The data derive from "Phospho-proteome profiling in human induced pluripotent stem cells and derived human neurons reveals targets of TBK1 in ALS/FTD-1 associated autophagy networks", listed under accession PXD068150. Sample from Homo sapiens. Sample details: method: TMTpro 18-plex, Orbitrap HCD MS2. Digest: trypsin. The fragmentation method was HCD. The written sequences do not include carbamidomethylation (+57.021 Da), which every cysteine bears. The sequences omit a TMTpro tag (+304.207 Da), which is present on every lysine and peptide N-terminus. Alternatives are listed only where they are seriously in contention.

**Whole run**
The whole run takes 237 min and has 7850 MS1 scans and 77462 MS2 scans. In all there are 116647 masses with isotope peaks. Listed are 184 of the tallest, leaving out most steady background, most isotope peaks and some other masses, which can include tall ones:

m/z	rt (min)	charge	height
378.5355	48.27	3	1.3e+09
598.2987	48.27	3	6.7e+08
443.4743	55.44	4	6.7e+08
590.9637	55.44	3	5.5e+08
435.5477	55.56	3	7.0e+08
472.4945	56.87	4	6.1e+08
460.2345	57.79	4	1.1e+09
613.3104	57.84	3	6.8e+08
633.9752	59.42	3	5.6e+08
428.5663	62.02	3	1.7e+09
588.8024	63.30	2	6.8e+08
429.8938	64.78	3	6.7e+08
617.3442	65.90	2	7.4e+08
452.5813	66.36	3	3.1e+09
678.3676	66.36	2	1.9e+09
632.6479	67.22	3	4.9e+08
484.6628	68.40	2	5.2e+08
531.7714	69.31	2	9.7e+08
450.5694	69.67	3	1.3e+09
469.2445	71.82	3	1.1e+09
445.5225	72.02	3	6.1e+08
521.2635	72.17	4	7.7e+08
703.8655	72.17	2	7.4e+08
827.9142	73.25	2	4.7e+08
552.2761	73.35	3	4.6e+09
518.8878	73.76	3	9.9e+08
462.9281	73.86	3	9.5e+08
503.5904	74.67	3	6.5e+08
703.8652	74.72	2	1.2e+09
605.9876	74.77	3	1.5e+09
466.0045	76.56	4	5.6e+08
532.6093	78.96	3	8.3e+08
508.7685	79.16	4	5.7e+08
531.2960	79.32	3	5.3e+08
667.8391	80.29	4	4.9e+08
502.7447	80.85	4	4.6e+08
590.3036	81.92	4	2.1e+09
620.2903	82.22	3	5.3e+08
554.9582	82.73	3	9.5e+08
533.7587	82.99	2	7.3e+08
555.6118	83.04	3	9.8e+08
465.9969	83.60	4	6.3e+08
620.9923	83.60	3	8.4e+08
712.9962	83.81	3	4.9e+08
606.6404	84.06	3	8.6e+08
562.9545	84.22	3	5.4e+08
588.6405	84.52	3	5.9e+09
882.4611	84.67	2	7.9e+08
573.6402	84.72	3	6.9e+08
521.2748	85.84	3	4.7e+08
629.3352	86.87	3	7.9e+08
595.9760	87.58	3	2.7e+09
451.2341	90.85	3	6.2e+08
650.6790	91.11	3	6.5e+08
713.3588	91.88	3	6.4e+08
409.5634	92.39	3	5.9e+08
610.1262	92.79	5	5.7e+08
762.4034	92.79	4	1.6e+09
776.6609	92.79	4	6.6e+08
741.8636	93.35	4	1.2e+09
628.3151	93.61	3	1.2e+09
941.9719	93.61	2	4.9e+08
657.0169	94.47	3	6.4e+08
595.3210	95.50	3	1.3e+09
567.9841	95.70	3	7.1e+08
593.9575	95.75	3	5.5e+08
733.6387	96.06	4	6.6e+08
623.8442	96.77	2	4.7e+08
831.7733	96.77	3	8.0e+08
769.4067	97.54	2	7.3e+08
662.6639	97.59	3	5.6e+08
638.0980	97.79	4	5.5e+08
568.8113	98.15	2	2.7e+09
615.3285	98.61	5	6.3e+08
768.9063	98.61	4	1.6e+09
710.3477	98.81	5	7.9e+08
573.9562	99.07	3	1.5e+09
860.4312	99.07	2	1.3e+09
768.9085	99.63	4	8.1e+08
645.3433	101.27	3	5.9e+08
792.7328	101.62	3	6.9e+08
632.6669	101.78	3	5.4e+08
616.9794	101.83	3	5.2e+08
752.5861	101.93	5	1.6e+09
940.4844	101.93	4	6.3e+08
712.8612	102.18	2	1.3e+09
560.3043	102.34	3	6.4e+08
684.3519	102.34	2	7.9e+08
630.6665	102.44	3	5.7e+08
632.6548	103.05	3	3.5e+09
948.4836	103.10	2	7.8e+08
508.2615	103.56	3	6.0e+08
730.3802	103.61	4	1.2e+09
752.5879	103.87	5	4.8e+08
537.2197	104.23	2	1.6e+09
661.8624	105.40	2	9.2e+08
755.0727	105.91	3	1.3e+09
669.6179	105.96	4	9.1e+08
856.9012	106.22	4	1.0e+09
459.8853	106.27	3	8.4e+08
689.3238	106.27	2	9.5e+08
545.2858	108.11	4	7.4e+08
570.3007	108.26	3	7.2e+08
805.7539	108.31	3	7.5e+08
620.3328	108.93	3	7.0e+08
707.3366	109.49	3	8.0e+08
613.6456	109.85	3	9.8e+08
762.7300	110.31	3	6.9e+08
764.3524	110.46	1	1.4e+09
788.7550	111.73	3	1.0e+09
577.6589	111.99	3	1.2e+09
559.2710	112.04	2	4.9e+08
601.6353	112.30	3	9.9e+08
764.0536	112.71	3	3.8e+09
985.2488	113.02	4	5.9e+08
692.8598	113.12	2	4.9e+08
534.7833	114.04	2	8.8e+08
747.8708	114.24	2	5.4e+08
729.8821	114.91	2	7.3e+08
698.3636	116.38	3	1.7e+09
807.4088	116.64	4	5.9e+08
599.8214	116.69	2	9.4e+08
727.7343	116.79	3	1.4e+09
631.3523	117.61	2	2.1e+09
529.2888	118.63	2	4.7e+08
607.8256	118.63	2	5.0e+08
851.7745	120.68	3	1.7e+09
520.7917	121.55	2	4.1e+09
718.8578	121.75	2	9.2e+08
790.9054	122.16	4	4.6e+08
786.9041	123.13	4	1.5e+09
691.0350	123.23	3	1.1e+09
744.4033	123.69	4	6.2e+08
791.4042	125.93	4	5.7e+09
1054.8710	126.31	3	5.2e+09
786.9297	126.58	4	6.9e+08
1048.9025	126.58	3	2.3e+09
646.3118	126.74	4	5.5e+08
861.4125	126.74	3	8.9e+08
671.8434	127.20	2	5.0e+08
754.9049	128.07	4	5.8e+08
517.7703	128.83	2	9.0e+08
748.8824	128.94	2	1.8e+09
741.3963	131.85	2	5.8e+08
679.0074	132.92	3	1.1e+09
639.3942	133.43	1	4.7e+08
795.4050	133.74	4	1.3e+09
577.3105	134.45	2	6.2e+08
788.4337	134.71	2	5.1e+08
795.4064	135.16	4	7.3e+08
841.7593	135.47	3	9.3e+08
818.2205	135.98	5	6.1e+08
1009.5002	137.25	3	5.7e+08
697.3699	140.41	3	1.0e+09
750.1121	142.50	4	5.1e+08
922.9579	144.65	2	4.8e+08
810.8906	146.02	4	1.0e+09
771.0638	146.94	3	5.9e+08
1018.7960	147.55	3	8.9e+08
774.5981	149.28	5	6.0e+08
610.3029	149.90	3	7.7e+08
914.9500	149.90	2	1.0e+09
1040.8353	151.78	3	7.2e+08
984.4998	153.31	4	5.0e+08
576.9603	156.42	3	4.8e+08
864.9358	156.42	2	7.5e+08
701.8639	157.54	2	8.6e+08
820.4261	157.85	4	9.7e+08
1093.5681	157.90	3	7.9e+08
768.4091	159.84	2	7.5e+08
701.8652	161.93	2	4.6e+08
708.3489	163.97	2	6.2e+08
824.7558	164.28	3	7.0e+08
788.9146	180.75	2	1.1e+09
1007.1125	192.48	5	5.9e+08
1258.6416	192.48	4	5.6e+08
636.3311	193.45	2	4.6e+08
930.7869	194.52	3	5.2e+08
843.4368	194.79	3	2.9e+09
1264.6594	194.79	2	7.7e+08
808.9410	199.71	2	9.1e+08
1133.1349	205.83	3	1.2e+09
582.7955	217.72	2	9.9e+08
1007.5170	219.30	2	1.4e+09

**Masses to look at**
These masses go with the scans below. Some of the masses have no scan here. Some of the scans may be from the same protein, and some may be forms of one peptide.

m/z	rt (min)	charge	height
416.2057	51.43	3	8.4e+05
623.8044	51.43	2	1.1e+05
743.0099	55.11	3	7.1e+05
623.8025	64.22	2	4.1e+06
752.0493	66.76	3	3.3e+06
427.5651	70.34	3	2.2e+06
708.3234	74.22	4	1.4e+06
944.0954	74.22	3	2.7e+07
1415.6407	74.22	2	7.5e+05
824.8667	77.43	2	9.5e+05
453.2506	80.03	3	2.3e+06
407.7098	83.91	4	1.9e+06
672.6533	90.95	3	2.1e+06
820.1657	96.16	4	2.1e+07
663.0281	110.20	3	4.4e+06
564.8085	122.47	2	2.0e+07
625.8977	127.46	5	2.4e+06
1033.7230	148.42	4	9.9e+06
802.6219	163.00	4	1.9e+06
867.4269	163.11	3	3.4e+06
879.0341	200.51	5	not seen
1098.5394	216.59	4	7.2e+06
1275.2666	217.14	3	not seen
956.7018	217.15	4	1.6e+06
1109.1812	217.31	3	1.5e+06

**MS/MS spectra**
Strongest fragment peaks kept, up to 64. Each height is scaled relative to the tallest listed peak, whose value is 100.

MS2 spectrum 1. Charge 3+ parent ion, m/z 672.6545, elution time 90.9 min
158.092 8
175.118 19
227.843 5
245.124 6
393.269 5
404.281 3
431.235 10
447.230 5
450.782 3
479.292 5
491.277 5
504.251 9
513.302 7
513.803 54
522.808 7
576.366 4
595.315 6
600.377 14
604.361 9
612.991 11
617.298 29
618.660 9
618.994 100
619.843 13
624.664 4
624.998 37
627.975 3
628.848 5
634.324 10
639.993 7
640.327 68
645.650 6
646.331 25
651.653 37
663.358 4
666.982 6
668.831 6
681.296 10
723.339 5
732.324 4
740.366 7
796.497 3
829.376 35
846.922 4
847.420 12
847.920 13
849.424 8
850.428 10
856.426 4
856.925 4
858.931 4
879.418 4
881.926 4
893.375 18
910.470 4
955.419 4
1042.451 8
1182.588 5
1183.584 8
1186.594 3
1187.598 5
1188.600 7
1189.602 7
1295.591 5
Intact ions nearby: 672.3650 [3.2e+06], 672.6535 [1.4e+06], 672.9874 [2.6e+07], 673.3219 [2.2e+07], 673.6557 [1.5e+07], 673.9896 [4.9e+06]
Candidate peptides: unassigned

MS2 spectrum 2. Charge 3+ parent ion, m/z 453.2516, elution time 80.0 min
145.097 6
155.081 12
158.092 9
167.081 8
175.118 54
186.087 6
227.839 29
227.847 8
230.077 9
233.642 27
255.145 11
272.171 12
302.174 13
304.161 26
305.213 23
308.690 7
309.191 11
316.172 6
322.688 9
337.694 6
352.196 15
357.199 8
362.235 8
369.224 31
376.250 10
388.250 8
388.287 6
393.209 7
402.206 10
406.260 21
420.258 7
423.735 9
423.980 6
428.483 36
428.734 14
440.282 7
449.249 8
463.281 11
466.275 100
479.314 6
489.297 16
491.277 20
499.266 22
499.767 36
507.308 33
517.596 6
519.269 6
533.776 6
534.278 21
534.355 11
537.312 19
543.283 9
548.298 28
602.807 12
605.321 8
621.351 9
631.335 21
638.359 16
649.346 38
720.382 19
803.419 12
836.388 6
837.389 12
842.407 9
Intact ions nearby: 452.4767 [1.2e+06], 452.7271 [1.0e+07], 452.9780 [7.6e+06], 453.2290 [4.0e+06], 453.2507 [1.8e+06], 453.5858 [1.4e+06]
Candidate peptides:
1. ADGTATAPPPR (confidence 0.99)
Marked peaks: y4 (466.275) | y1 (175.118) | b4 (649.346) | y3 (369.224) | b3 (548.298) | y4++ (233.642) | cleaved tag (305.213) | b4-H2O (631.335) | b2 (491.277) | b5 (720.382) | y5 (537.312) | y6 (638.359) | y3-NH3 (352.196) | b6-H2O (803.419) | y2 (272.171) | y2-NH3 (255.145) | a2 (463.281) | b1 (376.250) | y1-NH3 (158.092) | a4 (621.351) | y4-NH3 (449.249)

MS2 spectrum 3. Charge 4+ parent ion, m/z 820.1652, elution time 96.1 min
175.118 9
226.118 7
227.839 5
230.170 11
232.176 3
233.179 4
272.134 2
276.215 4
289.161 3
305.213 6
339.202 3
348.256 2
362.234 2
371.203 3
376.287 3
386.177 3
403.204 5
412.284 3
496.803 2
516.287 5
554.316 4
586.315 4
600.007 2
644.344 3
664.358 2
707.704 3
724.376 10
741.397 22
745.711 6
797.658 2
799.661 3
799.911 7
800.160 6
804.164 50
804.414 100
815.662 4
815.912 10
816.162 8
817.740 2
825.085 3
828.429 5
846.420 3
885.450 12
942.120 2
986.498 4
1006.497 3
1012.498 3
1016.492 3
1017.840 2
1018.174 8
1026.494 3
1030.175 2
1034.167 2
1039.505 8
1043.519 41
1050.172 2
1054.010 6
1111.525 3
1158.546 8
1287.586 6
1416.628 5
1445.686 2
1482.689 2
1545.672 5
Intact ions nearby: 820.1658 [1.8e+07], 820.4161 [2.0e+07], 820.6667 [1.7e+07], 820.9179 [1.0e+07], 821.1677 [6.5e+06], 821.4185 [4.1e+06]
Candidate peptides:
1. GM(+15.99)KDDKEEEEDGTGSPQLNNR (confidence 0.99)
Marked peaks: precursor-CH4SO++++ M+1 (804.414) | precursor-CH4SO++++ (804.164) | y10 (1043.519) | y6 (741.397) | y8 (885.450) | precursor-NH3++++ (815.912) | y6-NH3 (724.376) | y1 (175.118) | y11 (1158.546) | precursor-NH3++++ M+1 (816.162) | int PQ (226.118) | y12 (1287.586) | b11+++ (745.711) | cleaved tag (305.213) | y16++ (1054.010) | y4 (516.287) | y7 (828.429) | y13 (1416.628) | y14 (1545.672) | y3 (403.204) | y9 (986.498) | precursor-H2O++++ (815.662) | b5++ (586.315) | y17++ (1111.525) | y10-NH3 (1026.494) | y2 (289.161) | y3-NH3 (386.177) | b15+++ (846.420) | y5 (644.344) | y6++ (371.203) | int PQL (339.202) | b9+++ (664.358) | y2-NH3 (272.134) | b1 (362.234)

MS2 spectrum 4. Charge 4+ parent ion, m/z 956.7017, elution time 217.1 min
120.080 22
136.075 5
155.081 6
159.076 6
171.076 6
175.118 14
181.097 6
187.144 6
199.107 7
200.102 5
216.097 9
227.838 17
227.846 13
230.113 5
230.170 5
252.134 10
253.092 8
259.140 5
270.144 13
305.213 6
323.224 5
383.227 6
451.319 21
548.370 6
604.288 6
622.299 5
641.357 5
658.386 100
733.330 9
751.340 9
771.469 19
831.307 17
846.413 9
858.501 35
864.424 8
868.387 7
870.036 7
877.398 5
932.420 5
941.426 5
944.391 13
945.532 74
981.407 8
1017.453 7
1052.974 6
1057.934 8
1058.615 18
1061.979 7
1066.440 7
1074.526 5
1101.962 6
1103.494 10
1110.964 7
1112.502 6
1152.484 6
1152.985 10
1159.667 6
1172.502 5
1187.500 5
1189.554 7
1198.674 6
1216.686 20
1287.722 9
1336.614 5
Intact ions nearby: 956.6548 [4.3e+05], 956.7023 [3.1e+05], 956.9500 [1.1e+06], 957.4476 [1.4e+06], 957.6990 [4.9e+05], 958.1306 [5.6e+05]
Candidate peptides:
1. S(+79.97)DDELLDDFFHDQSTATSQAGTLSSIPTALTR (confidence 0.99)
Marked peaks: y6 (658.386) | y9 (945.532) | y8 (858.501) | Imm-F (120.080) | y12 (1216.686) | y7 (771.469) | y10 (1058.615) | b4 (831.307) | y1 (175.118) | int PTA (270.144) | b5 (944.391) | b17-H2O++ M+1 (1152.985) | int PTA-H2O (252.134) | int QS (216.097) | y13 (1287.722) | b4-H3PO4 (733.330) | b13++ (981.407) | int HD (253.092) | b8-H3PO4 (1189.554) | b16-H3PO4++ (1061.979) | b15-H2O++ (1066.440) | b16++ (1110.964) | int PT (199.107) | b12-H3PO4++ (868.387) | int PT-H2O (181.097) | int GT (159.076) | int IPTA (383.227) | b3-H3PO4 (604.288) | b16-H2O++ (1101.962) | cleaved tag (305.213) | b17-H2O++ (1152.484) | y11 (1159.667) | y12-H2O (1198.674) | b17-H3PO4++ (1112.502) | b7-H3PO4 (1074.526) | y6-NH3 (641.357) | int AGT (230.113) | b9-H3PO4 (1336.614) | b13-H3PO4++ (932.420) | int QA (200.102) | y2-NH3 (259.140) | b7 (1172.502)

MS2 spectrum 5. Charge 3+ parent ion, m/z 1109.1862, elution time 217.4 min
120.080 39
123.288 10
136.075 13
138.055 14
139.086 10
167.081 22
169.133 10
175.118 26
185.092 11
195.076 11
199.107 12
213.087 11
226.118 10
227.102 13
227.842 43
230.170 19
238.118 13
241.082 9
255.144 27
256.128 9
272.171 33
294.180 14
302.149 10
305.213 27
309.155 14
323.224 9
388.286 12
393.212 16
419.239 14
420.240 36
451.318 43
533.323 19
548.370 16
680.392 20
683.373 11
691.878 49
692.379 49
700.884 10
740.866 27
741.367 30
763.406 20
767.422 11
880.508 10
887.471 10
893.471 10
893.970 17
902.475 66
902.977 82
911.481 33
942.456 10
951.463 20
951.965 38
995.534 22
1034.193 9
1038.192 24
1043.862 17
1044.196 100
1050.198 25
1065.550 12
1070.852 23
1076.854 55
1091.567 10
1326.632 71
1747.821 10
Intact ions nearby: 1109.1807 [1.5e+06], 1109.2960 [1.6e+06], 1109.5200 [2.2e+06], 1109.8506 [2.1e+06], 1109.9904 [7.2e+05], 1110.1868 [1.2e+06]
Candidate peptides:
1. DLFSLDSEDPSPAS(+79.97)PPLRSS(+79.97)GSSLFPR (confidence 0.35)
2. DLFSLDSEDPSPAS(+79.97)PPLRS(+79.97)SGSSLFPR (confidence 0.25)
3. DLFSLDSEDPS(+79.97)PASPPLRSS(+79.97)GSSLFPR (confidence 0.15)
4. DLFSLDSEDPS(+79.97)PASPPLRS(+79.97)SGSSLFPR (confidence 0.10)
5. another sequence or form (confidence 0.15)
The fragments leave the site open.
Marked peaks (best match): b9 (1326.632) | y13-H3PO4++ M+1 (692.379) | y13-H3PO4++ (691.878) | Imm-F (120.080) | y18-H3PO4++ M+1 (951.965) | b1 (420.240) | y2 (272.171) | y13++ M+1 (741.367) | y2-NH3 (255.144) | y13++ (740.866) | cleaved tag (305.213) | y1 (175.118) | b6 (995.534) | b3 (680.392) | y7 (763.406) | y18-H3PO4++ (951.463) | b2 (533.323) | y3 (419.239) | int SPA-H2O (238.118) | b4 (767.422) | b14-H3PO4 (1747.821) | b5 (880.508) | int SPA (256.128)

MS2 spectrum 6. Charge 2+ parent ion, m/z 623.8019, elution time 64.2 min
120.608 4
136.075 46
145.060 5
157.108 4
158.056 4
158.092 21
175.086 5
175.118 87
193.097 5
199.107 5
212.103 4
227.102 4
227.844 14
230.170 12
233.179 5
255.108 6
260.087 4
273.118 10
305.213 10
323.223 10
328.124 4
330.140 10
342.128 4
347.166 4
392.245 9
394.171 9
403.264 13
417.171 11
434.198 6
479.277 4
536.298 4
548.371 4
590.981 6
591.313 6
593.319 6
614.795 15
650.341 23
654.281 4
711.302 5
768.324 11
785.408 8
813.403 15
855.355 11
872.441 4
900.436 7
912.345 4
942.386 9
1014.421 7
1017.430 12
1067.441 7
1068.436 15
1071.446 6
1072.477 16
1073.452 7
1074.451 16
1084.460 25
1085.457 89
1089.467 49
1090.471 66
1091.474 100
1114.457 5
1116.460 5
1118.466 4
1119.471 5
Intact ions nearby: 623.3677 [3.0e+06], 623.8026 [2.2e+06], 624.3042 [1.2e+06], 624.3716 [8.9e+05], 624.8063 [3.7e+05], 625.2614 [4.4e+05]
Candidate peptides:
1. SSGGGYSGDR (confidence 0.99)
Marked peaks: y1 (175.118) | Imm-Y (136.075) | b5 (650.341) | y1-NH3 (158.092) | b9 (1072.477) | precursor-H2O++ (614.795) | b6 (813.403) | y4-NH3 (417.171) | y8 (768.324) | y9 (855.355) | cleaved tag (305.213) | y3-NH3 (330.140) | y2-NH3 (273.118) | b1 (392.245) | a6 (785.408) | b7 (900.436) | y4 (434.198) | b4 (593.319) | y7 (711.302) | y3 (347.166) | b2 (479.277) | int SGD (260.087) | b3 (536.298) | y6 (654.281) | y1-H2O (157.108) | a7 (872.441)

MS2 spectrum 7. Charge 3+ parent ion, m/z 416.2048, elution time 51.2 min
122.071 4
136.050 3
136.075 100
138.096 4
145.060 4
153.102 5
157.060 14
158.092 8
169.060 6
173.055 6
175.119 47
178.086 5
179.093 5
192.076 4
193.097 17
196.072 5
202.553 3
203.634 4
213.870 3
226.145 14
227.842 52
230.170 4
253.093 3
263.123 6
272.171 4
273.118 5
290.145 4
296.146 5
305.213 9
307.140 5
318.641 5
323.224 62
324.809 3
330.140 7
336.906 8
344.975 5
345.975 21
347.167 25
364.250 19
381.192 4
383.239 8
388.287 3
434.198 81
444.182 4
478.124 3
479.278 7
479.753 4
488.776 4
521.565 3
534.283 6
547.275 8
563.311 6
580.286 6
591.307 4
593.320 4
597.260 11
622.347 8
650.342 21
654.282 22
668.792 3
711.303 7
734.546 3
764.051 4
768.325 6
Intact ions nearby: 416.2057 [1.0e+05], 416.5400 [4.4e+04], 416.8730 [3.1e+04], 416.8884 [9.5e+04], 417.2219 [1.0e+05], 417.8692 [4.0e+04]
The same neutral mass as scan 6, at another charge, but 13 min earlier. The peaks in common include that scan's b4, b5, y1, y3, y4, y6, y7 and y8.
Candidate peptides:
1. SSGGGYSGDR (confidence 0.99)
Marked peaks: Imm-Y (136.075) | y4 (434.198) | y1 (175.119) | y3 (347.167) | y6 (654.282) | b5 (650.342) | a1 (364.250) | y5 (597.260) | cleaved tag (305.213) | y1-NH3 (158.092) | a5 (622.347) | b2 (479.278) | y3-NH3 (330.140) | y7 (711.303) | y8 (768.325) | int GD (173.055) | y6-H2O++ (318.641) | y2-NH3 (273.118) | b4 (593.320) | y2 (290.145) | int SG (145.060)

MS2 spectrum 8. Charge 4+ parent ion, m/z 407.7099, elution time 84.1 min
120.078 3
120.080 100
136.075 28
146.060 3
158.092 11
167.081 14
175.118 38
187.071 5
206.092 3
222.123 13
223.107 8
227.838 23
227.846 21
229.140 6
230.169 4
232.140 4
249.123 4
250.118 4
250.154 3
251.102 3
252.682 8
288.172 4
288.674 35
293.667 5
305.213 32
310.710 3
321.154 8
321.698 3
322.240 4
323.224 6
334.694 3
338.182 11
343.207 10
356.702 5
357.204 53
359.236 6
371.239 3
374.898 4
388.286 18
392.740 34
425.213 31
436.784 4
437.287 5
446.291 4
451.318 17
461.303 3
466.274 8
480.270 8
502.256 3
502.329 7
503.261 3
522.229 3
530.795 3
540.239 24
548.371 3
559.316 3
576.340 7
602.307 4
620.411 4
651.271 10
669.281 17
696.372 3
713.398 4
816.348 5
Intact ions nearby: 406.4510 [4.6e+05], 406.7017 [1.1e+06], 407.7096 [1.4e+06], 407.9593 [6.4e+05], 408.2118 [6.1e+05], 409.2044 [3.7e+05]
Candidate peptides:
1. RDHVFEDSYR (confidence 0.99)
Marked peaks: Imm-F (120.080) | b3++ (357.204) | y1 (175.118) | b2++ (288.674) | cleaved tag (305.213) | y3 (425.213) | Imm-Y (136.075) | y4 (540.239) | y5 (669.281) | y1-NH3 (158.092) | y2 (338.182) | y5-H2O (651.271) | b5++ (480.270) | y2-NH3 (321.154) | int SY-CO (223.107) | b2 (576.340) | y6 (816.348) | b3 (713.398) | b7++ (602.307) | b2-NH3 (559.316) | int SY (251.102) | y4-H2O (522.229) | b3-NH3 (696.372)

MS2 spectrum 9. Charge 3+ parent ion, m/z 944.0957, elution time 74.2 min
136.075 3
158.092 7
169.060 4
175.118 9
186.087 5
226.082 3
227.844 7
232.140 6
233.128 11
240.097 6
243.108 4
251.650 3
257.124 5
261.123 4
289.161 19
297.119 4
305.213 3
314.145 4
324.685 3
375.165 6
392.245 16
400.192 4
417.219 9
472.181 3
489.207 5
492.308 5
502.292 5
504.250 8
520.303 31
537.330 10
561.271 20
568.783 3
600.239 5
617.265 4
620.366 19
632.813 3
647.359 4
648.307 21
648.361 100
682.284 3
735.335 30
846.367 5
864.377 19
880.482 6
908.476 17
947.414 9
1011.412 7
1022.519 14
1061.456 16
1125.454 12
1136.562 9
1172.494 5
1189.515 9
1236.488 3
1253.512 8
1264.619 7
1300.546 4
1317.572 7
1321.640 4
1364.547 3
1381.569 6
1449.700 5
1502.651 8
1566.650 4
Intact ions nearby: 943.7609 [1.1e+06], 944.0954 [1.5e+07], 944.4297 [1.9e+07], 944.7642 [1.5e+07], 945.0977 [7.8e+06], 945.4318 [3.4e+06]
Candidate peptides:
1. SQQPYNNQGQQQNM(+15.99)ESSGSQGGR (confidence 0.99)
Marked peaks: b3 (648.361) | b2 (520.303) | y8 (735.335) | y7 (648.307) | y6 (561.271) | a3 (620.366) | y9 (864.377) | y3 (289.161) | b5 (908.476) | y11-CH4SO (1061.456) | b1 (392.245) | b6 (1022.519) | y11 (1125.454) | int PY-CO (233.128) | b7 (1136.562) | y10-CH4SO (947.414) | y4 (417.219) | y1 (175.118) | y12-CH4SO (1189.515) | y12 (1253.512) | y15-CH4SO (1502.651) | y5 (504.250) | b8 (1264.619) | y10 (1011.412) | y13-CH4SO (1317.572) | y1-NH3 (158.092) | y2 (232.140) | y13 (1381.569) | int PYN (375.165) | a5 (880.482) | b2-H2O (502.292) | int QQ (257.124) | int QG (186.087) | a2 (492.308) | y9-H2O (846.367) | int PYNN (489.207) | b10 (1449.700) | int PY (261.123) | y15 (1566.650) | int NQ (243.108) | y4-NH3 (400.192) | b9 (1321.640) | int PYNNQ (617.265) | int QGQ (314.145) | Imm-Y (136.075) | y13-NH3 (1364.547) | cleaved tag (305.213) | y13-H2O++ (682.284) | y12-NH3 (1236.488)

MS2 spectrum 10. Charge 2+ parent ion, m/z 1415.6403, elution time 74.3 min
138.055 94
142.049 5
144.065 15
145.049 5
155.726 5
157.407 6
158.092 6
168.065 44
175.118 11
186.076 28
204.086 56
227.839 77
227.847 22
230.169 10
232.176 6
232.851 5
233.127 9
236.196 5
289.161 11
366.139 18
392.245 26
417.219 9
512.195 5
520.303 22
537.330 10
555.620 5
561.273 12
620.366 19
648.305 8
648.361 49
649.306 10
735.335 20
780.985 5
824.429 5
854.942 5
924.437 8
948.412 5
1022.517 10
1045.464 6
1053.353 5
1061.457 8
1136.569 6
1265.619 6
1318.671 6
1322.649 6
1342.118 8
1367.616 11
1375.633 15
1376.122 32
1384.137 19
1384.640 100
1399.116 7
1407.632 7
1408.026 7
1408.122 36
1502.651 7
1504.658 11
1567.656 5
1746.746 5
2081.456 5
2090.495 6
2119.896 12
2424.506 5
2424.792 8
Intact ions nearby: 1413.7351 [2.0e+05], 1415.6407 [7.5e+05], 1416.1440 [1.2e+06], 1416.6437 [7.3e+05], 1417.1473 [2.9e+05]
The same neutral mass as scan 9, at another charge and at about the same time. The peaks in common include that scan's b6, b7, y1, y3, y4, y6, y7 and y8.
Candidate peptides:
1. SQQPYNNQGQQQNM(+15.99)ESSGSQGGR (confidence 0.99)
Marked peaks: b3 (648.361) | b1 (392.245) | b2 (520.303) | y8 (735.335) | a3 (620.366) | y6 (561.273) | y3 (289.161) | y1 (175.118) | b6 (1022.517) | y4 (417.219) | y7 (648.305) | y11-CH4SO (1061.457) | y15-CH4SO (1502.651) | y1-NH3 (158.092) | b7 (1136.569)

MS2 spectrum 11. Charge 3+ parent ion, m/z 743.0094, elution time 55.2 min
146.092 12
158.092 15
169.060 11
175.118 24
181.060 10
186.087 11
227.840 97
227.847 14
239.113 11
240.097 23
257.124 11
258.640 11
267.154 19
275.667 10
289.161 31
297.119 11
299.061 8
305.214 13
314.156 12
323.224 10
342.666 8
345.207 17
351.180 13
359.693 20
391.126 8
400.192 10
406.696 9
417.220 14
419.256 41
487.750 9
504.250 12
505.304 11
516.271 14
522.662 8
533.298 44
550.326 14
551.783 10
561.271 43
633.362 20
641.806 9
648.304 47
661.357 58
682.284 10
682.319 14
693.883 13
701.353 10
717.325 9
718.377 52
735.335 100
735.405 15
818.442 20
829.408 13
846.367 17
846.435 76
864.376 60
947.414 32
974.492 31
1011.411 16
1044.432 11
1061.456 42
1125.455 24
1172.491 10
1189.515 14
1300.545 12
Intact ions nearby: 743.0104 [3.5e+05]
Relative to scan 9, the neutral mass is about 603.26 Da lighter. The peaks in common include scan 9's y4, y5, y6, y7, y8, y9, y10 and y11. Moved by the same mass: scan 9's b6 to 419.256 (b1 here), b7 to 533.298 (b2 here), b8 to 661.357 (b3 here), b9 to 718.377 (b4 here), b10 to 846.435 (b5 here).
Candidate peptides:
1. NNQGQQQNM(+15.99)ESSGSQGGR (confidence 0.99)
Marked peaks: y8 (735.335) | b5 (846.435) | y9 (864.376) | b3 (661.357) | b4 (718.377) | y7 (648.304) | b2 (533.298) | y6 (561.271) | y11-CH4SO (1061.456) | b1 (419.256) | y10-CH4SO (947.414) | y3 (289.161) | b6 (974.492) | y11 (1125.455) | y1 (175.118) | a5 (818.442) | a3 (633.362) | y9-H2O (846.367) | y10 (1011.411) | y1-NH3 (158.092) | b2-NH3 (516.271) | y12-CH4SO (1189.515) | y4 (417.220) | b5-NH3 (829.408) | cleaved tag (305.214) | y5 (504.250) | int QQ (257.124) | int QG (186.087) | a2 (505.304) | b4-NH3 (701.353) | y13-H2O++ (682.284) | y4-NH3 (400.192) | y8-H2O (717.325) | int NM(+15.99)E (391.126)

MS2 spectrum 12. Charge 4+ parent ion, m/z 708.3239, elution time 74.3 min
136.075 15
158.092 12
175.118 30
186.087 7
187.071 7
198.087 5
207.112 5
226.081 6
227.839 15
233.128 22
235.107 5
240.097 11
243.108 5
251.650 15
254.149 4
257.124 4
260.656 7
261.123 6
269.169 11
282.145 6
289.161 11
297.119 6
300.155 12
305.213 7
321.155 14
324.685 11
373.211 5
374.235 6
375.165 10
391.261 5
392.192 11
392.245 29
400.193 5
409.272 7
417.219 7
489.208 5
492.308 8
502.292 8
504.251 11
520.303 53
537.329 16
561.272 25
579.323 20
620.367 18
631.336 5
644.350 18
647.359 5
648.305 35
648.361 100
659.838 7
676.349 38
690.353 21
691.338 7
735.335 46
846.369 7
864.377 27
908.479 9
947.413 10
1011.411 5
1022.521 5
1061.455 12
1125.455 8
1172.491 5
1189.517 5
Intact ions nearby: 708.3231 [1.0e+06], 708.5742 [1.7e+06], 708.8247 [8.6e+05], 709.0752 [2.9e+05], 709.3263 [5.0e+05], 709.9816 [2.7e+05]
Same neutral mass as scan 10, at another charge and at about the same time. Recurring here: that scan's b3, b6, y1, y3, y4, y6, y7 and y8.
Candidate peptides:
1. SQQPYNNQGQQQNM(+15.99)ESSGSQGGR (confidence 0.99)
Marked peaks: b3 (648.361) | b2 (520.303) | y8 (735.335) | y7 (648.305) | y1 (175.118) | b1 (392.245) | y9 (864.377) | y6 (561.272) | int PY-CO (233.128) | a3 (620.367) | Imm-Y (136.075) | y1-NH3 (158.092) | y11-CH4SO (1061.455) | y5 (504.251) | y3 (289.161) | int PYN (375.165) | y10-CH4SO (947.413) | b5 (908.479) | b2-H2O (502.292) | a2 (492.308) | y11 (1125.455) | cleaved tag (305.213) | y9-H2O (846.369) | y4 (417.219) | int QG (186.087) | int PY (261.123) | int PYNN (489.208) | b6 (1022.521) | y10 (1011.411) | b3-NH3 (631.336) | y12-CH4SO (1189.517) | int NQ (243.108) | y4-NH3 (400.193) | int QQ (257.124)

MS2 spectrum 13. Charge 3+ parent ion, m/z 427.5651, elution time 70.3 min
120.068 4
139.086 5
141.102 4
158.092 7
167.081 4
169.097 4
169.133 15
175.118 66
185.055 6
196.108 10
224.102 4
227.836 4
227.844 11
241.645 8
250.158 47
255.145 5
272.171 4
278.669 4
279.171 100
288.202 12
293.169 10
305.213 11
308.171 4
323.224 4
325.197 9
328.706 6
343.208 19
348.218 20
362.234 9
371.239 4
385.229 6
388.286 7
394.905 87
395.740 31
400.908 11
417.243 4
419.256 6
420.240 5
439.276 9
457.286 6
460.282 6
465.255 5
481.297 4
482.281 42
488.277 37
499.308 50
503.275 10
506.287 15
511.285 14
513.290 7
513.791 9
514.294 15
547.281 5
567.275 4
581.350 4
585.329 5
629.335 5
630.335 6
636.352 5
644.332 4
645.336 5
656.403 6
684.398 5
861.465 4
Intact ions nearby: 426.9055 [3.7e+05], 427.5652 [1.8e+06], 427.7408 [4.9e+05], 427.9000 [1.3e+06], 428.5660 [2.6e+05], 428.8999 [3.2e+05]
Candidate peptides: not identified

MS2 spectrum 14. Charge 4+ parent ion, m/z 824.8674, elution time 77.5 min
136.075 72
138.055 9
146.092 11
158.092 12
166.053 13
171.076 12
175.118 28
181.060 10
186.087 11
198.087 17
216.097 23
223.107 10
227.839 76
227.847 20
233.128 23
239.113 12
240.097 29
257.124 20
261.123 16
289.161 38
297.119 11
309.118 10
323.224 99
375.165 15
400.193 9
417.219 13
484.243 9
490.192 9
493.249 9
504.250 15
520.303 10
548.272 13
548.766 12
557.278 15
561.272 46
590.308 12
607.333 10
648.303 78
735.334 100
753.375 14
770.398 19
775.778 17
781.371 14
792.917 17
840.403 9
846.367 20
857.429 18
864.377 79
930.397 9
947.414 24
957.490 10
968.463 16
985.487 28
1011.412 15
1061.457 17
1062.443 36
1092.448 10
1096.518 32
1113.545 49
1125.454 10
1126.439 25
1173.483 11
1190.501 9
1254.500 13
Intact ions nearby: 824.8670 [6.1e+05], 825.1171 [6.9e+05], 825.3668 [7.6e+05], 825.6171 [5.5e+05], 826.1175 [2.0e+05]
Compared with scan 12, this peptide measures about 466.17 Da heavier. The peaks in common include that scan's y3, y4, y5, y6, y7, y8, y9 and y10.
Candidate peptides:
1. QSSYSQQPYNNQGQQQN(+0.98)M(+15.99)ESSGSQGGR (confidence 0.80)
2. QSSYSQQPYNNQGQQQ(+0.98)NM(+15.99)ESSGSQGGR (confidence 0.05)
3. QSSYSQQPYNN(+0.98)QGQQQNM(+15.99)ESSGSQGGR (confidence 0.05)
4. QSSYSQQPYN(+0.98)NQGQQQNM(+15.99)ESSGSQGGR (confidence 0.05)
The fragments leave the site open.
Marked peaks (best match): y8 (735.334) | y9 (864.377) | y7 (648.303) | Imm-Y (136.075) | b7 (1113.545) | y6 (561.272) | y3 (289.161) | y11-CH4SO (1062.443) | b7-NH3 (1096.518) | y1 (175.118) | b6 (985.487) | y11 (1126.439) | y10-CH4SO (947.414) | int SQ (216.097) | int PY-CO (233.128) | int QQ (257.124) | y9-H2O (846.367) | b4 (770.398) | b5 (857.429) | int SQ-H2O (198.087) | b6-NH3 (968.463) | int PY (261.123) | y10 (1011.412) | y5 (504.250) | int PYN (375.165) | b4-NH3 (753.375) | y4 (417.219) | y12 (1254.500) | b3-NH3 (590.308) | y1-NH3 (158.092) | int QG (186.087) | b2 (520.303) | b3 (607.333) | a6 (957.490) | y20++ (1092.448) | b5-NH3 (840.403) | y4-NH3 (400.193) | y12-CH4SO (1190.501)

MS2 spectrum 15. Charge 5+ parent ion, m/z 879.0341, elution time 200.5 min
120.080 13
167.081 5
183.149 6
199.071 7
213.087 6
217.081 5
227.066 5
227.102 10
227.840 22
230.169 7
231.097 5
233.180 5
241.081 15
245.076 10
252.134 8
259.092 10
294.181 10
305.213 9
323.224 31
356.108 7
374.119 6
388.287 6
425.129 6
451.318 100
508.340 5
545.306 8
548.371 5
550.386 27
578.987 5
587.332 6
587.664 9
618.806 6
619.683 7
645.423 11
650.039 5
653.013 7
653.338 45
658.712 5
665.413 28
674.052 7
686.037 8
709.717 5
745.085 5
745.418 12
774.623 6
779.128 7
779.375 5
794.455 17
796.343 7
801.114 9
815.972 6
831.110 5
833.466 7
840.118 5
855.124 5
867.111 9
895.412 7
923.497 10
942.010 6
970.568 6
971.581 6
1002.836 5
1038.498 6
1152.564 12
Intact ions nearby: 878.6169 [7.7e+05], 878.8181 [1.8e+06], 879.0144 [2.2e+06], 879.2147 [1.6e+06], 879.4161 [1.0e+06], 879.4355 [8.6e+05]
Candidate peptides: no confident match

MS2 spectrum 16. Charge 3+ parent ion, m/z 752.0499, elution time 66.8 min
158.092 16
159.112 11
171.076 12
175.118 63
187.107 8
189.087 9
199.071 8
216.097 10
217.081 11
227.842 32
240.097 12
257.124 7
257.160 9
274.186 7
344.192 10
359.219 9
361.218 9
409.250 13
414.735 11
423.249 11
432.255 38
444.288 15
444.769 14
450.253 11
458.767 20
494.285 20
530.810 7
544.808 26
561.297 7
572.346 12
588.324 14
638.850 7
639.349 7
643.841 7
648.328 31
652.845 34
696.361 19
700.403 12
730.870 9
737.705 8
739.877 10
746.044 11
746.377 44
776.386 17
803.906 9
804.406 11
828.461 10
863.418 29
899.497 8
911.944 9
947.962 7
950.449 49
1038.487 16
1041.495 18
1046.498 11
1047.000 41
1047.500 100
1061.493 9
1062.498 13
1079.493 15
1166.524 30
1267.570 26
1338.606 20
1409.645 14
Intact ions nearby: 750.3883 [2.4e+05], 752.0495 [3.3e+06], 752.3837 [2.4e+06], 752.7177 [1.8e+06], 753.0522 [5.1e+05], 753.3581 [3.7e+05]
Candidate peptides:
1. RQQQAATSESSQSEASVR (confidence 0.99)
Marked peaks: y1 (175.118) | y9 (950.449) | precursor-NH3+++ (746.377) | y4 (432.255) | b9++ (652.845) | y6 (648.328) | y11 (1166.524) | y8 (863.418) | y12 (1267.570) | b7++ (544.808) | b6++ (494.285) | y13 (1338.606) | b5++ (458.767) | b10++ (696.361) | y7 (776.386) | y1-NH3 (158.092) | y10 (1079.493) | y14 (1409.645) | b8++ (588.324) | b3-NH3 (700.403) | b2-NH3 (572.346) | int TS-H2O (171.076) | b12++ M+1 (804.406) | int SE (217.081) | int SV-CO (159.112) | precursor-H2O+++ (746.044) | b5-NH3++ (450.253) | b4-NH3++ (414.735) | b4++ (423.249) | int SQ (216.097) | b11++ (739.877) | b4-NH3 (828.461) | y3-NH3 (344.192) | y3 (361.218) | b3++ (359.219) | y2-NH3 (257.160) | b14++ (911.944) | int TS (189.087) | b12++ (803.906) | b11-H2O++ (730.870) | int SE-H2O (199.071) | int SV (187.107) | b5-NH3 (899.497) | int QQ (257.124) | y5 (561.297) | y2 (274.186) | b9-H2O++ (643.841)

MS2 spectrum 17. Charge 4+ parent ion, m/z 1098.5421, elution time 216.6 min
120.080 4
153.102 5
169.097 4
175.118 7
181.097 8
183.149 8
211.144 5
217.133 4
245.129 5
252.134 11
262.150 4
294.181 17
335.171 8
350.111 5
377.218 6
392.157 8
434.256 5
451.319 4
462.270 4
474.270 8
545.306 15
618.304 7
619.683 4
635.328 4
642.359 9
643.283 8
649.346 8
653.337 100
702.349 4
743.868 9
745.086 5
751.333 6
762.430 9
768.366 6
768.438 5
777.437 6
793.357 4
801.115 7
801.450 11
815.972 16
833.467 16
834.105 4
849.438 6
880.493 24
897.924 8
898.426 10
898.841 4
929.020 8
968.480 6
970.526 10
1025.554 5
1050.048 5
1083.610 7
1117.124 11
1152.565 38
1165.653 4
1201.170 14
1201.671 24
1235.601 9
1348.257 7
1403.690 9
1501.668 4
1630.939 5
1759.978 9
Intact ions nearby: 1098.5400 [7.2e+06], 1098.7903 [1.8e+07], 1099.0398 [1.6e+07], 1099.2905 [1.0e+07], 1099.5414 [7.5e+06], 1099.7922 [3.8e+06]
Candidate peptides:
1. ESQLAHIKDEPPPLS(+79.97)PAPLT(+79.97)PAT(+79.97)PSSLDPFFSR (confidence 0.90)
Marked peaks: y5 (653.337) | y10 (1152.565) | b17-H3PO4++ M+1 (1201.671) | b10++ (880.493) | b5 (833.467) | b9++ (815.972) | b17-H3PO4++ (1201.170) | b15-H3PO4++ (1117.124) | b6 (970.526) | y16-H3PO4++ M+1 (898.426) | y11-H3PO4 (1235.601) | b10 (1759.978) | b4 (762.430) | y13-H3PO4 (1403.690) | b3 (649.346) | b11++ (929.020) | int PPLS(+79.97)PA (643.283) | y16-H3PO4++ (897.924) | int PL-CO (183.149) | int PLT(+79.97) (392.157) | y11-H3PO4++ (618.304) | b7 (1083.610) | y1 (175.118) | y13++ (751.333) | y6 (768.366) | y8 (968.480) | b9 (1630.939) | int PF (245.129) | b1 (434.256) | int T(+79.97)PA (350.111) | int PL (211.144) | b16-H3PO4++ (1165.653) | y13 (1501.668) | int PF-CO (217.133) | y13-H3PO4++ (702.349) | Imm-F (120.080) | int PA (169.097) | b11+++ (619.683) | y2 (262.150) | y5-H2O (635.328)

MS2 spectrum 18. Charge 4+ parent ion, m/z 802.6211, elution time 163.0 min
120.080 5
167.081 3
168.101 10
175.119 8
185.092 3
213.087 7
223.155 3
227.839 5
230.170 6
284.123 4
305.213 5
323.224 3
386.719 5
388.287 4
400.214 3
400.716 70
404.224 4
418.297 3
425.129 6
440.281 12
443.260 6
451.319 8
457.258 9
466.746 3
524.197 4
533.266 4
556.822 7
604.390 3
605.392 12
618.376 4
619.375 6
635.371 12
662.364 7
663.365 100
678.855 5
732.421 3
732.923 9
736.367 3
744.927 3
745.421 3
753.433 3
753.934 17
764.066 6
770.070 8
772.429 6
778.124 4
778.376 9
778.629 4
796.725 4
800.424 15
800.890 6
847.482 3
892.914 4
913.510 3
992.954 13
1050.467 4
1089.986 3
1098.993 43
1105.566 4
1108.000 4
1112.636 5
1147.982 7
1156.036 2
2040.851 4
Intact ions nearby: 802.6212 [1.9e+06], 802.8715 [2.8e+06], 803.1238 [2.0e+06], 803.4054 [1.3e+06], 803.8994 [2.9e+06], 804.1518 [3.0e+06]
Candidate peptides:
1. IY(+79.97)HLPDAES(+79.97)DEDEDFKEQTR selected as M+2 (confidence 0.90)
Marked peaks: y16-H3PO4++ (1098.993) | y14-H3PO4++ (992.954) | y1 (175.119) | y6++ (556.822) | y16++ (1147.982) | y10++ (800.890) | y6 (1112.636) | cleaved tag (305.213) | Imm-F (120.080) | y8++ (678.855) | int PDA (284.123) | y3 (404.224) | y12-H3PO4++ (892.914) | y15-H3PO4++ (1050.467) | y4 (533.266) | b1 (418.297) | y9++ (736.367)

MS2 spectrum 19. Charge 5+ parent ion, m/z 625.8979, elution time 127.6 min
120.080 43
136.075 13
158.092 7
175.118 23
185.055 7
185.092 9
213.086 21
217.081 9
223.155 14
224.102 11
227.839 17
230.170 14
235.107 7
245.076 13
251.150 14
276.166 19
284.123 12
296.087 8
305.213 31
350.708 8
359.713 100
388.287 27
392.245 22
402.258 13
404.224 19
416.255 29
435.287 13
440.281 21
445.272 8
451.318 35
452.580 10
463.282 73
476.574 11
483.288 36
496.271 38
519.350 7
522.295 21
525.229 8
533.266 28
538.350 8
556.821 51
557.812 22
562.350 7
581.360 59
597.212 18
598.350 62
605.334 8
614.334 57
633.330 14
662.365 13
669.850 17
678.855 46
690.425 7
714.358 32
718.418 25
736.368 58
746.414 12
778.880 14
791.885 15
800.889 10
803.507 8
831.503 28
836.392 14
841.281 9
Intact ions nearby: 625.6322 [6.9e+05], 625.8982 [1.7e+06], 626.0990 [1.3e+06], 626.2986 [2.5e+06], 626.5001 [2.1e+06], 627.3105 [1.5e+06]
Candidate peptides:
1. IYHLPDAES(+79.97)DEDEDFKEQTR (confidence 0.99)
Marked peaks: b3++ (359.713) | b2 (581.360) | y9++ (736.368) | y7++ (614.334) | y6++ (556.821) | y8++ (678.855) | Imm-F (120.080) | y5++ (483.288) | b10-H3PO4++ (714.358) | cleaved tag (305.213) | b4++ (416.255) | b4 (831.503) | y4 (533.266) | b3 (718.418) | y1 (175.118) | b7++ (557.812) | b6++ (522.295) | int PD (213.086) | y2 (276.166) | y3 (404.224) | y8-H2O++ (669.850) | y10-H2O++ (791.885) | int HL (251.150) | int HL-CO (223.155) | b12-H3PO4++ (836.392) | b11-H3PO4++ (778.880) | int DE (245.076) | Imm-Y (136.075) | int PDA (284.123) | y10++ (800.889) | int PD-CO (185.092) | int DE-CO (217.081) | a4 (803.507) | b3-H2O++ (350.708) | y7-H2O++ (605.334) | y1-NH3 (158.092) | int KE (562.350) | a3 (690.425)

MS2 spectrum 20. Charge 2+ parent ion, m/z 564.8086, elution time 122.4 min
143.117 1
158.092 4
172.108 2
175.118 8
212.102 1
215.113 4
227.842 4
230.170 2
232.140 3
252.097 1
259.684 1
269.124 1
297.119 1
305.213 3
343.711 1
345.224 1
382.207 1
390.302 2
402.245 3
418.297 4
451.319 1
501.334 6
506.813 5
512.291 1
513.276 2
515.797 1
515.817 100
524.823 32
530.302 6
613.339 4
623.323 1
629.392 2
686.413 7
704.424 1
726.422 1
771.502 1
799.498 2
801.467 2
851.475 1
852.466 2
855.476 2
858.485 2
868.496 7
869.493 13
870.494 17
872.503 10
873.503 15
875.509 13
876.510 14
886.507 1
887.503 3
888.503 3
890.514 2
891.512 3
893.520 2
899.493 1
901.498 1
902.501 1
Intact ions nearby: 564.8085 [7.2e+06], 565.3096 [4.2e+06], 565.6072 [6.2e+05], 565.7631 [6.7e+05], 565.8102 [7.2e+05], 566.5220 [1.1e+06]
Candidate peptides:
1. LT(+79.97)QGIGR (confidence 0.99)
Marked peaks: precursor-H3PO4++ (515.817) | y1 (175.118) | b4-H3PO4 (686.413) | y5 (530.302) | b2-H3PO4 (501.334) | y1-NH3 (158.092) | y2-NH3 (215.113) | b1 (418.297) | y6-H3PO4 (613.339) | y4 (402.245) | y2 (232.140) | cleaved tag (305.213) | y5-NH3 (513.276) | a1 (390.302) | b3-H3PO4 (629.392) | b5-H3PO4 (799.498) | y3 (345.224)

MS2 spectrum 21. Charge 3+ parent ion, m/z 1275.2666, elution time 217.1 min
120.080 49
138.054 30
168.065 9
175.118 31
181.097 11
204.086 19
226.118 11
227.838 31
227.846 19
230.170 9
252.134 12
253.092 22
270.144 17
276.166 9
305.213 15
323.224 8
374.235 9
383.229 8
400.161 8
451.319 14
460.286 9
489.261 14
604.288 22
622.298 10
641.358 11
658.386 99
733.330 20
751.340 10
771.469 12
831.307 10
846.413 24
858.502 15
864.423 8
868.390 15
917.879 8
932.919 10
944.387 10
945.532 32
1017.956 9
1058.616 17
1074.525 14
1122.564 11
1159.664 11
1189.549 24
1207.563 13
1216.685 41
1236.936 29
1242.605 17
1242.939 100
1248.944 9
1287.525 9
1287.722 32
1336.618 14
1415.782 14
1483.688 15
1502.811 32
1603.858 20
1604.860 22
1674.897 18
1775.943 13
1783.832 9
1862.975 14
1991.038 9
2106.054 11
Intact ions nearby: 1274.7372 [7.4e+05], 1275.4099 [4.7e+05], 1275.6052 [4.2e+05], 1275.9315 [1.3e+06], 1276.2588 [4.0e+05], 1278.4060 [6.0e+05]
Same neutral mass as scan 4, in a different charge state and at about the same time. Shared peaks include scan 4's y6, y7, y8, y9, y10, y11, y12 and y13.
Candidate peptides:
1. S(+79.97)DDELLDDFFHDQSTATSQAGTLSSIPTALTR (confidence 0.99)
Marked peaks: y6 (658.386) | Imm-F (120.080) | y12 (1216.685) | y9 (945.532) | y15 (1502.811) | y13 (1287.722) | y1 (175.118) | b5-H3PO4 (846.413) | b8-H3PO4 (1189.549) | b3-H3PO4 (604.288) | y16 M+1 (1604.860) | int HD (253.092) | y16 (1603.858) | b4-H3PO4 (733.330) | y17 (1674.897) | int PTA (270.144) | y10 (1058.616) | precursor-H3PO4+++ (1242.605) | cleaved tag (305.213) | y8 (858.502) | b12-H3PO4++ (868.390) | b10-H3PO4 (1483.688) | b7-H3PO4 (1074.525) | b9-H3PO4 (1336.618) | y14 (1415.782) | y19 (1862.975) | b2-H3PO4 (489.261) | y18 (1775.943) | y7 (771.469) | int PTA-H2O (252.134) | y21 (2106.054) | y6-NH3 (641.358) | y11 (1159.664) | b4 (831.307) | b5 (944.387) | y20 (1991.038) | y4 (460.286) | y2 (276.166) | b8 (1287.525) | int IPTA (383.229) | int FHD (400.161)

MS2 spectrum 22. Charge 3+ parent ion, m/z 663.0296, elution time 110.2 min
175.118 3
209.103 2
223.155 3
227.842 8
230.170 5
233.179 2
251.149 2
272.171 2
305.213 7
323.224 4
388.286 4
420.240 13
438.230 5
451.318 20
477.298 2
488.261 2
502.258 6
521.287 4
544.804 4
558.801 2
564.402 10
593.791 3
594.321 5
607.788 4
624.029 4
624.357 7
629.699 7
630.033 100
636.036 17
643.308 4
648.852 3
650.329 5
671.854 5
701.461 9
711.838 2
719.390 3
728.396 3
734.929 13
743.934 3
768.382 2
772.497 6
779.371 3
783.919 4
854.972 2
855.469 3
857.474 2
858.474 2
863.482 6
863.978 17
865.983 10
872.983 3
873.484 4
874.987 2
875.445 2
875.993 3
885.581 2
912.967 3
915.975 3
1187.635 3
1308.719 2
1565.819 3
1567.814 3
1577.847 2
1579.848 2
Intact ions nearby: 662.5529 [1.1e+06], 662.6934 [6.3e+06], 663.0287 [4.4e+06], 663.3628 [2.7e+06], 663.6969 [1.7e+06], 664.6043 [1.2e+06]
Candidate peptides:
1. DTRES(+79.97)QLAHIK selected as M+1 (confidence 0.98)
Marked peaks: precursor-H3PO4+++ (630.033) | y1 (451.318) | y10-H3PO4++ (734.929) | b1 (420.240) | y2 (564.402) | y3 (701.461) | cleaved tag (305.213) | b6-H3PO4++ (502.258) | y4 (772.497) | b5-H3PO4++ (438.230) | b8-H3PO4++ (594.321) | b2 (521.287) | b7++ (607.788) | y10++ (783.919) | b8++ (643.308) | b10-H3PO4++ (719.390) | int HI-CO (223.155) | b8-H3PO4 (1187.635) | b5-H3PO4 (875.445) | int HI (251.149) | b7-H3PO4++ (558.801) | int AH (209.103) | b10++ (768.382) | b9++ (711.838) | y5 (885.581)

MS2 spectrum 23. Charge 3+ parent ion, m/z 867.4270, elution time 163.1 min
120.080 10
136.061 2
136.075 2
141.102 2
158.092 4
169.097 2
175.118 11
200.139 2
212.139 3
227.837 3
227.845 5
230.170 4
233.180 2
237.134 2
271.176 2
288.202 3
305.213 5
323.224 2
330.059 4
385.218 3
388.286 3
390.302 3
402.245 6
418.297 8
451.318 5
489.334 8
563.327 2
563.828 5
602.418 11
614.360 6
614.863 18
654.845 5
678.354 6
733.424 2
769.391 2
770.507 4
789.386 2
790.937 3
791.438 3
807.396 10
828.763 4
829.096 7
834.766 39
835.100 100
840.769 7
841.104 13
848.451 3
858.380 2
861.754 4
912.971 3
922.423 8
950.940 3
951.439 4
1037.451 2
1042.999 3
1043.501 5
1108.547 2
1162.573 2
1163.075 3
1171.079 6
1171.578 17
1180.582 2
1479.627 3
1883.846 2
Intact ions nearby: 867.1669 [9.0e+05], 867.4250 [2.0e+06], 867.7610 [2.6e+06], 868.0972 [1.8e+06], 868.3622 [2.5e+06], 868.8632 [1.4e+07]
Candidate peptides:
1. IALPAPRGSGTAS(+79.97)DDEFENLR (confidence 0.65)
2. IALPAPRGSGT(+79.97)ASDDEFENLR (confidence 0.20)
3. IALPAPRGS(+79.97)GTASDDEFENLR (confidence 0.15)
The fragments leave the site open.
Marked peaks (best match): precursor-H3PO4+++ M+1 (835.100) | precursor-H3PO4+++ (834.766) | y1 (175.118) | b3 (602.418) | y6 (807.396) | Imm-F (120.080) | y7 (922.423) | b1 (418.297) | b2 (489.334) | y3 (402.245) | y5 (678.354) | y20-H3PO4++ M+1 (1043.501) | cleaved tag (305.213) | y18-H3PO4++ M+1 (951.439) | b5 (770.507) | y1-NH3 (158.092) | precursor-NH3+++ (861.754) | a1 (390.302) | y20-H3PO4++ (1042.999) | b15-H3PO4++ (848.451) | b14-H3PO4++ M+1 (791.438) | b16-H3PO4++ (912.971) | y18-H3PO4++ (950.940) | y3-NH3 (385.218) | y2 (288.202) | b14-H3PO4++ (790.937) | y14-H3PO4 (1479.627) | y6-H2O (789.386) | y8 (1037.451) | y2-NH3 (271.176) | b13-H3PO4++ (733.424)

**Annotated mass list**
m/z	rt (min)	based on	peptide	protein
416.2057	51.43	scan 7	SSGGGYSGDR	TAF15
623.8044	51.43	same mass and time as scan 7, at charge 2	SSGGGYSGDR	TAF15
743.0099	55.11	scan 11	NNQGQQQNM(+15.99)ESSGSQGGR	TAF15
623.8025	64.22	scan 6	SSGGGYSGDR	TAF15
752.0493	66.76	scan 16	RQQQAATSESSQSEASVR	HUWE1
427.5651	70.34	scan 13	unknown	-
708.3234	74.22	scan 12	SQQPYNNQGQQQNM(+15.99)ESSGSQGGR	TAF15
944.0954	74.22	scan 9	SQQPYNNQGQQQNM(+15.99)ESSGSQGGR	TAF15
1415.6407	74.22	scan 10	SQQPYNNQGQQQNM(+15.99)ESSGSQGGR	TAF15
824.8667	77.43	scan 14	QSSYSQQPYNNQGQQQN(+0.98)M(+15.99)ESSGSQGGR (site uncertain)	TAF15
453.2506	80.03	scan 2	ADGTATAPPPR	HUWE1
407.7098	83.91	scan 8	RDHVFEDSYR	HUWE1
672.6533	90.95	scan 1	unknown	-
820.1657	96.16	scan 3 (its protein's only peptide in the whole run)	GM(+15.99)KDDKEEEEDGTGSPQLNNR	ARRB1 (rests on one peptide)
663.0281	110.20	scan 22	DTRES(+79.97)QLAHIK selected as M+1	HUWE1
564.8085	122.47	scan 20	LT(+79.97)QGIGR	HUWE1
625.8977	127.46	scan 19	IYHLPDAES(+79.97)DEDEDFKEQTR	SEPTIN2
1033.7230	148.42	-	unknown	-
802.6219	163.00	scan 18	IY(+79.97)HLPDAES(+79.97)DEDEDFKEQTR selected as M+2	SEPTIN2
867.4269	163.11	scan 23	IALPAPRGSGTAS(+79.97)DDEFENLR (site uncertain)	HUWE1
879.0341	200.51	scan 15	unknown	-
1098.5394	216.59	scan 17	ESQLAHIKDEPPPLS(+79.97)PAPLT(+79.97)PAT(+79.97)PSSLDPFFSR	HUWE1
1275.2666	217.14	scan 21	S(+79.97)DDELLDDFFHDQSTATSQAGTLSSIPTALTR	HUWE1
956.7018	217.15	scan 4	S(+79.97)DDELLDDFFHDQSTATSQAGTLSSIPTALTR	HUWE1
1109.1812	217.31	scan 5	DLFSLDSEDPSPAS(+79.97)PPLRSS(+79.97)GSSLFPR (site uncertain)	PAGR1

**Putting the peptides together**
- Scans 2, 4, 8, 16, 17, 20, 21, 22 and 23: 8 peptides of E3 ubiquitin-protein ligase HUWE1 (HUWE1, Q7Z6Z7). These scans cover residues 707-717, 1895-1915, 2539-2545, 2619-2650, 3787-3804, 3902-3937 and 4023-4032 of its 4374 residues.
- Scans 6, 7, 9, 10, 11, 12 and 14: 4 peptides of TATA-binding protein-associated factor 2N (TAF15, Q92804). These scans cover residues 75-101 and 432-441 of its 592 residues.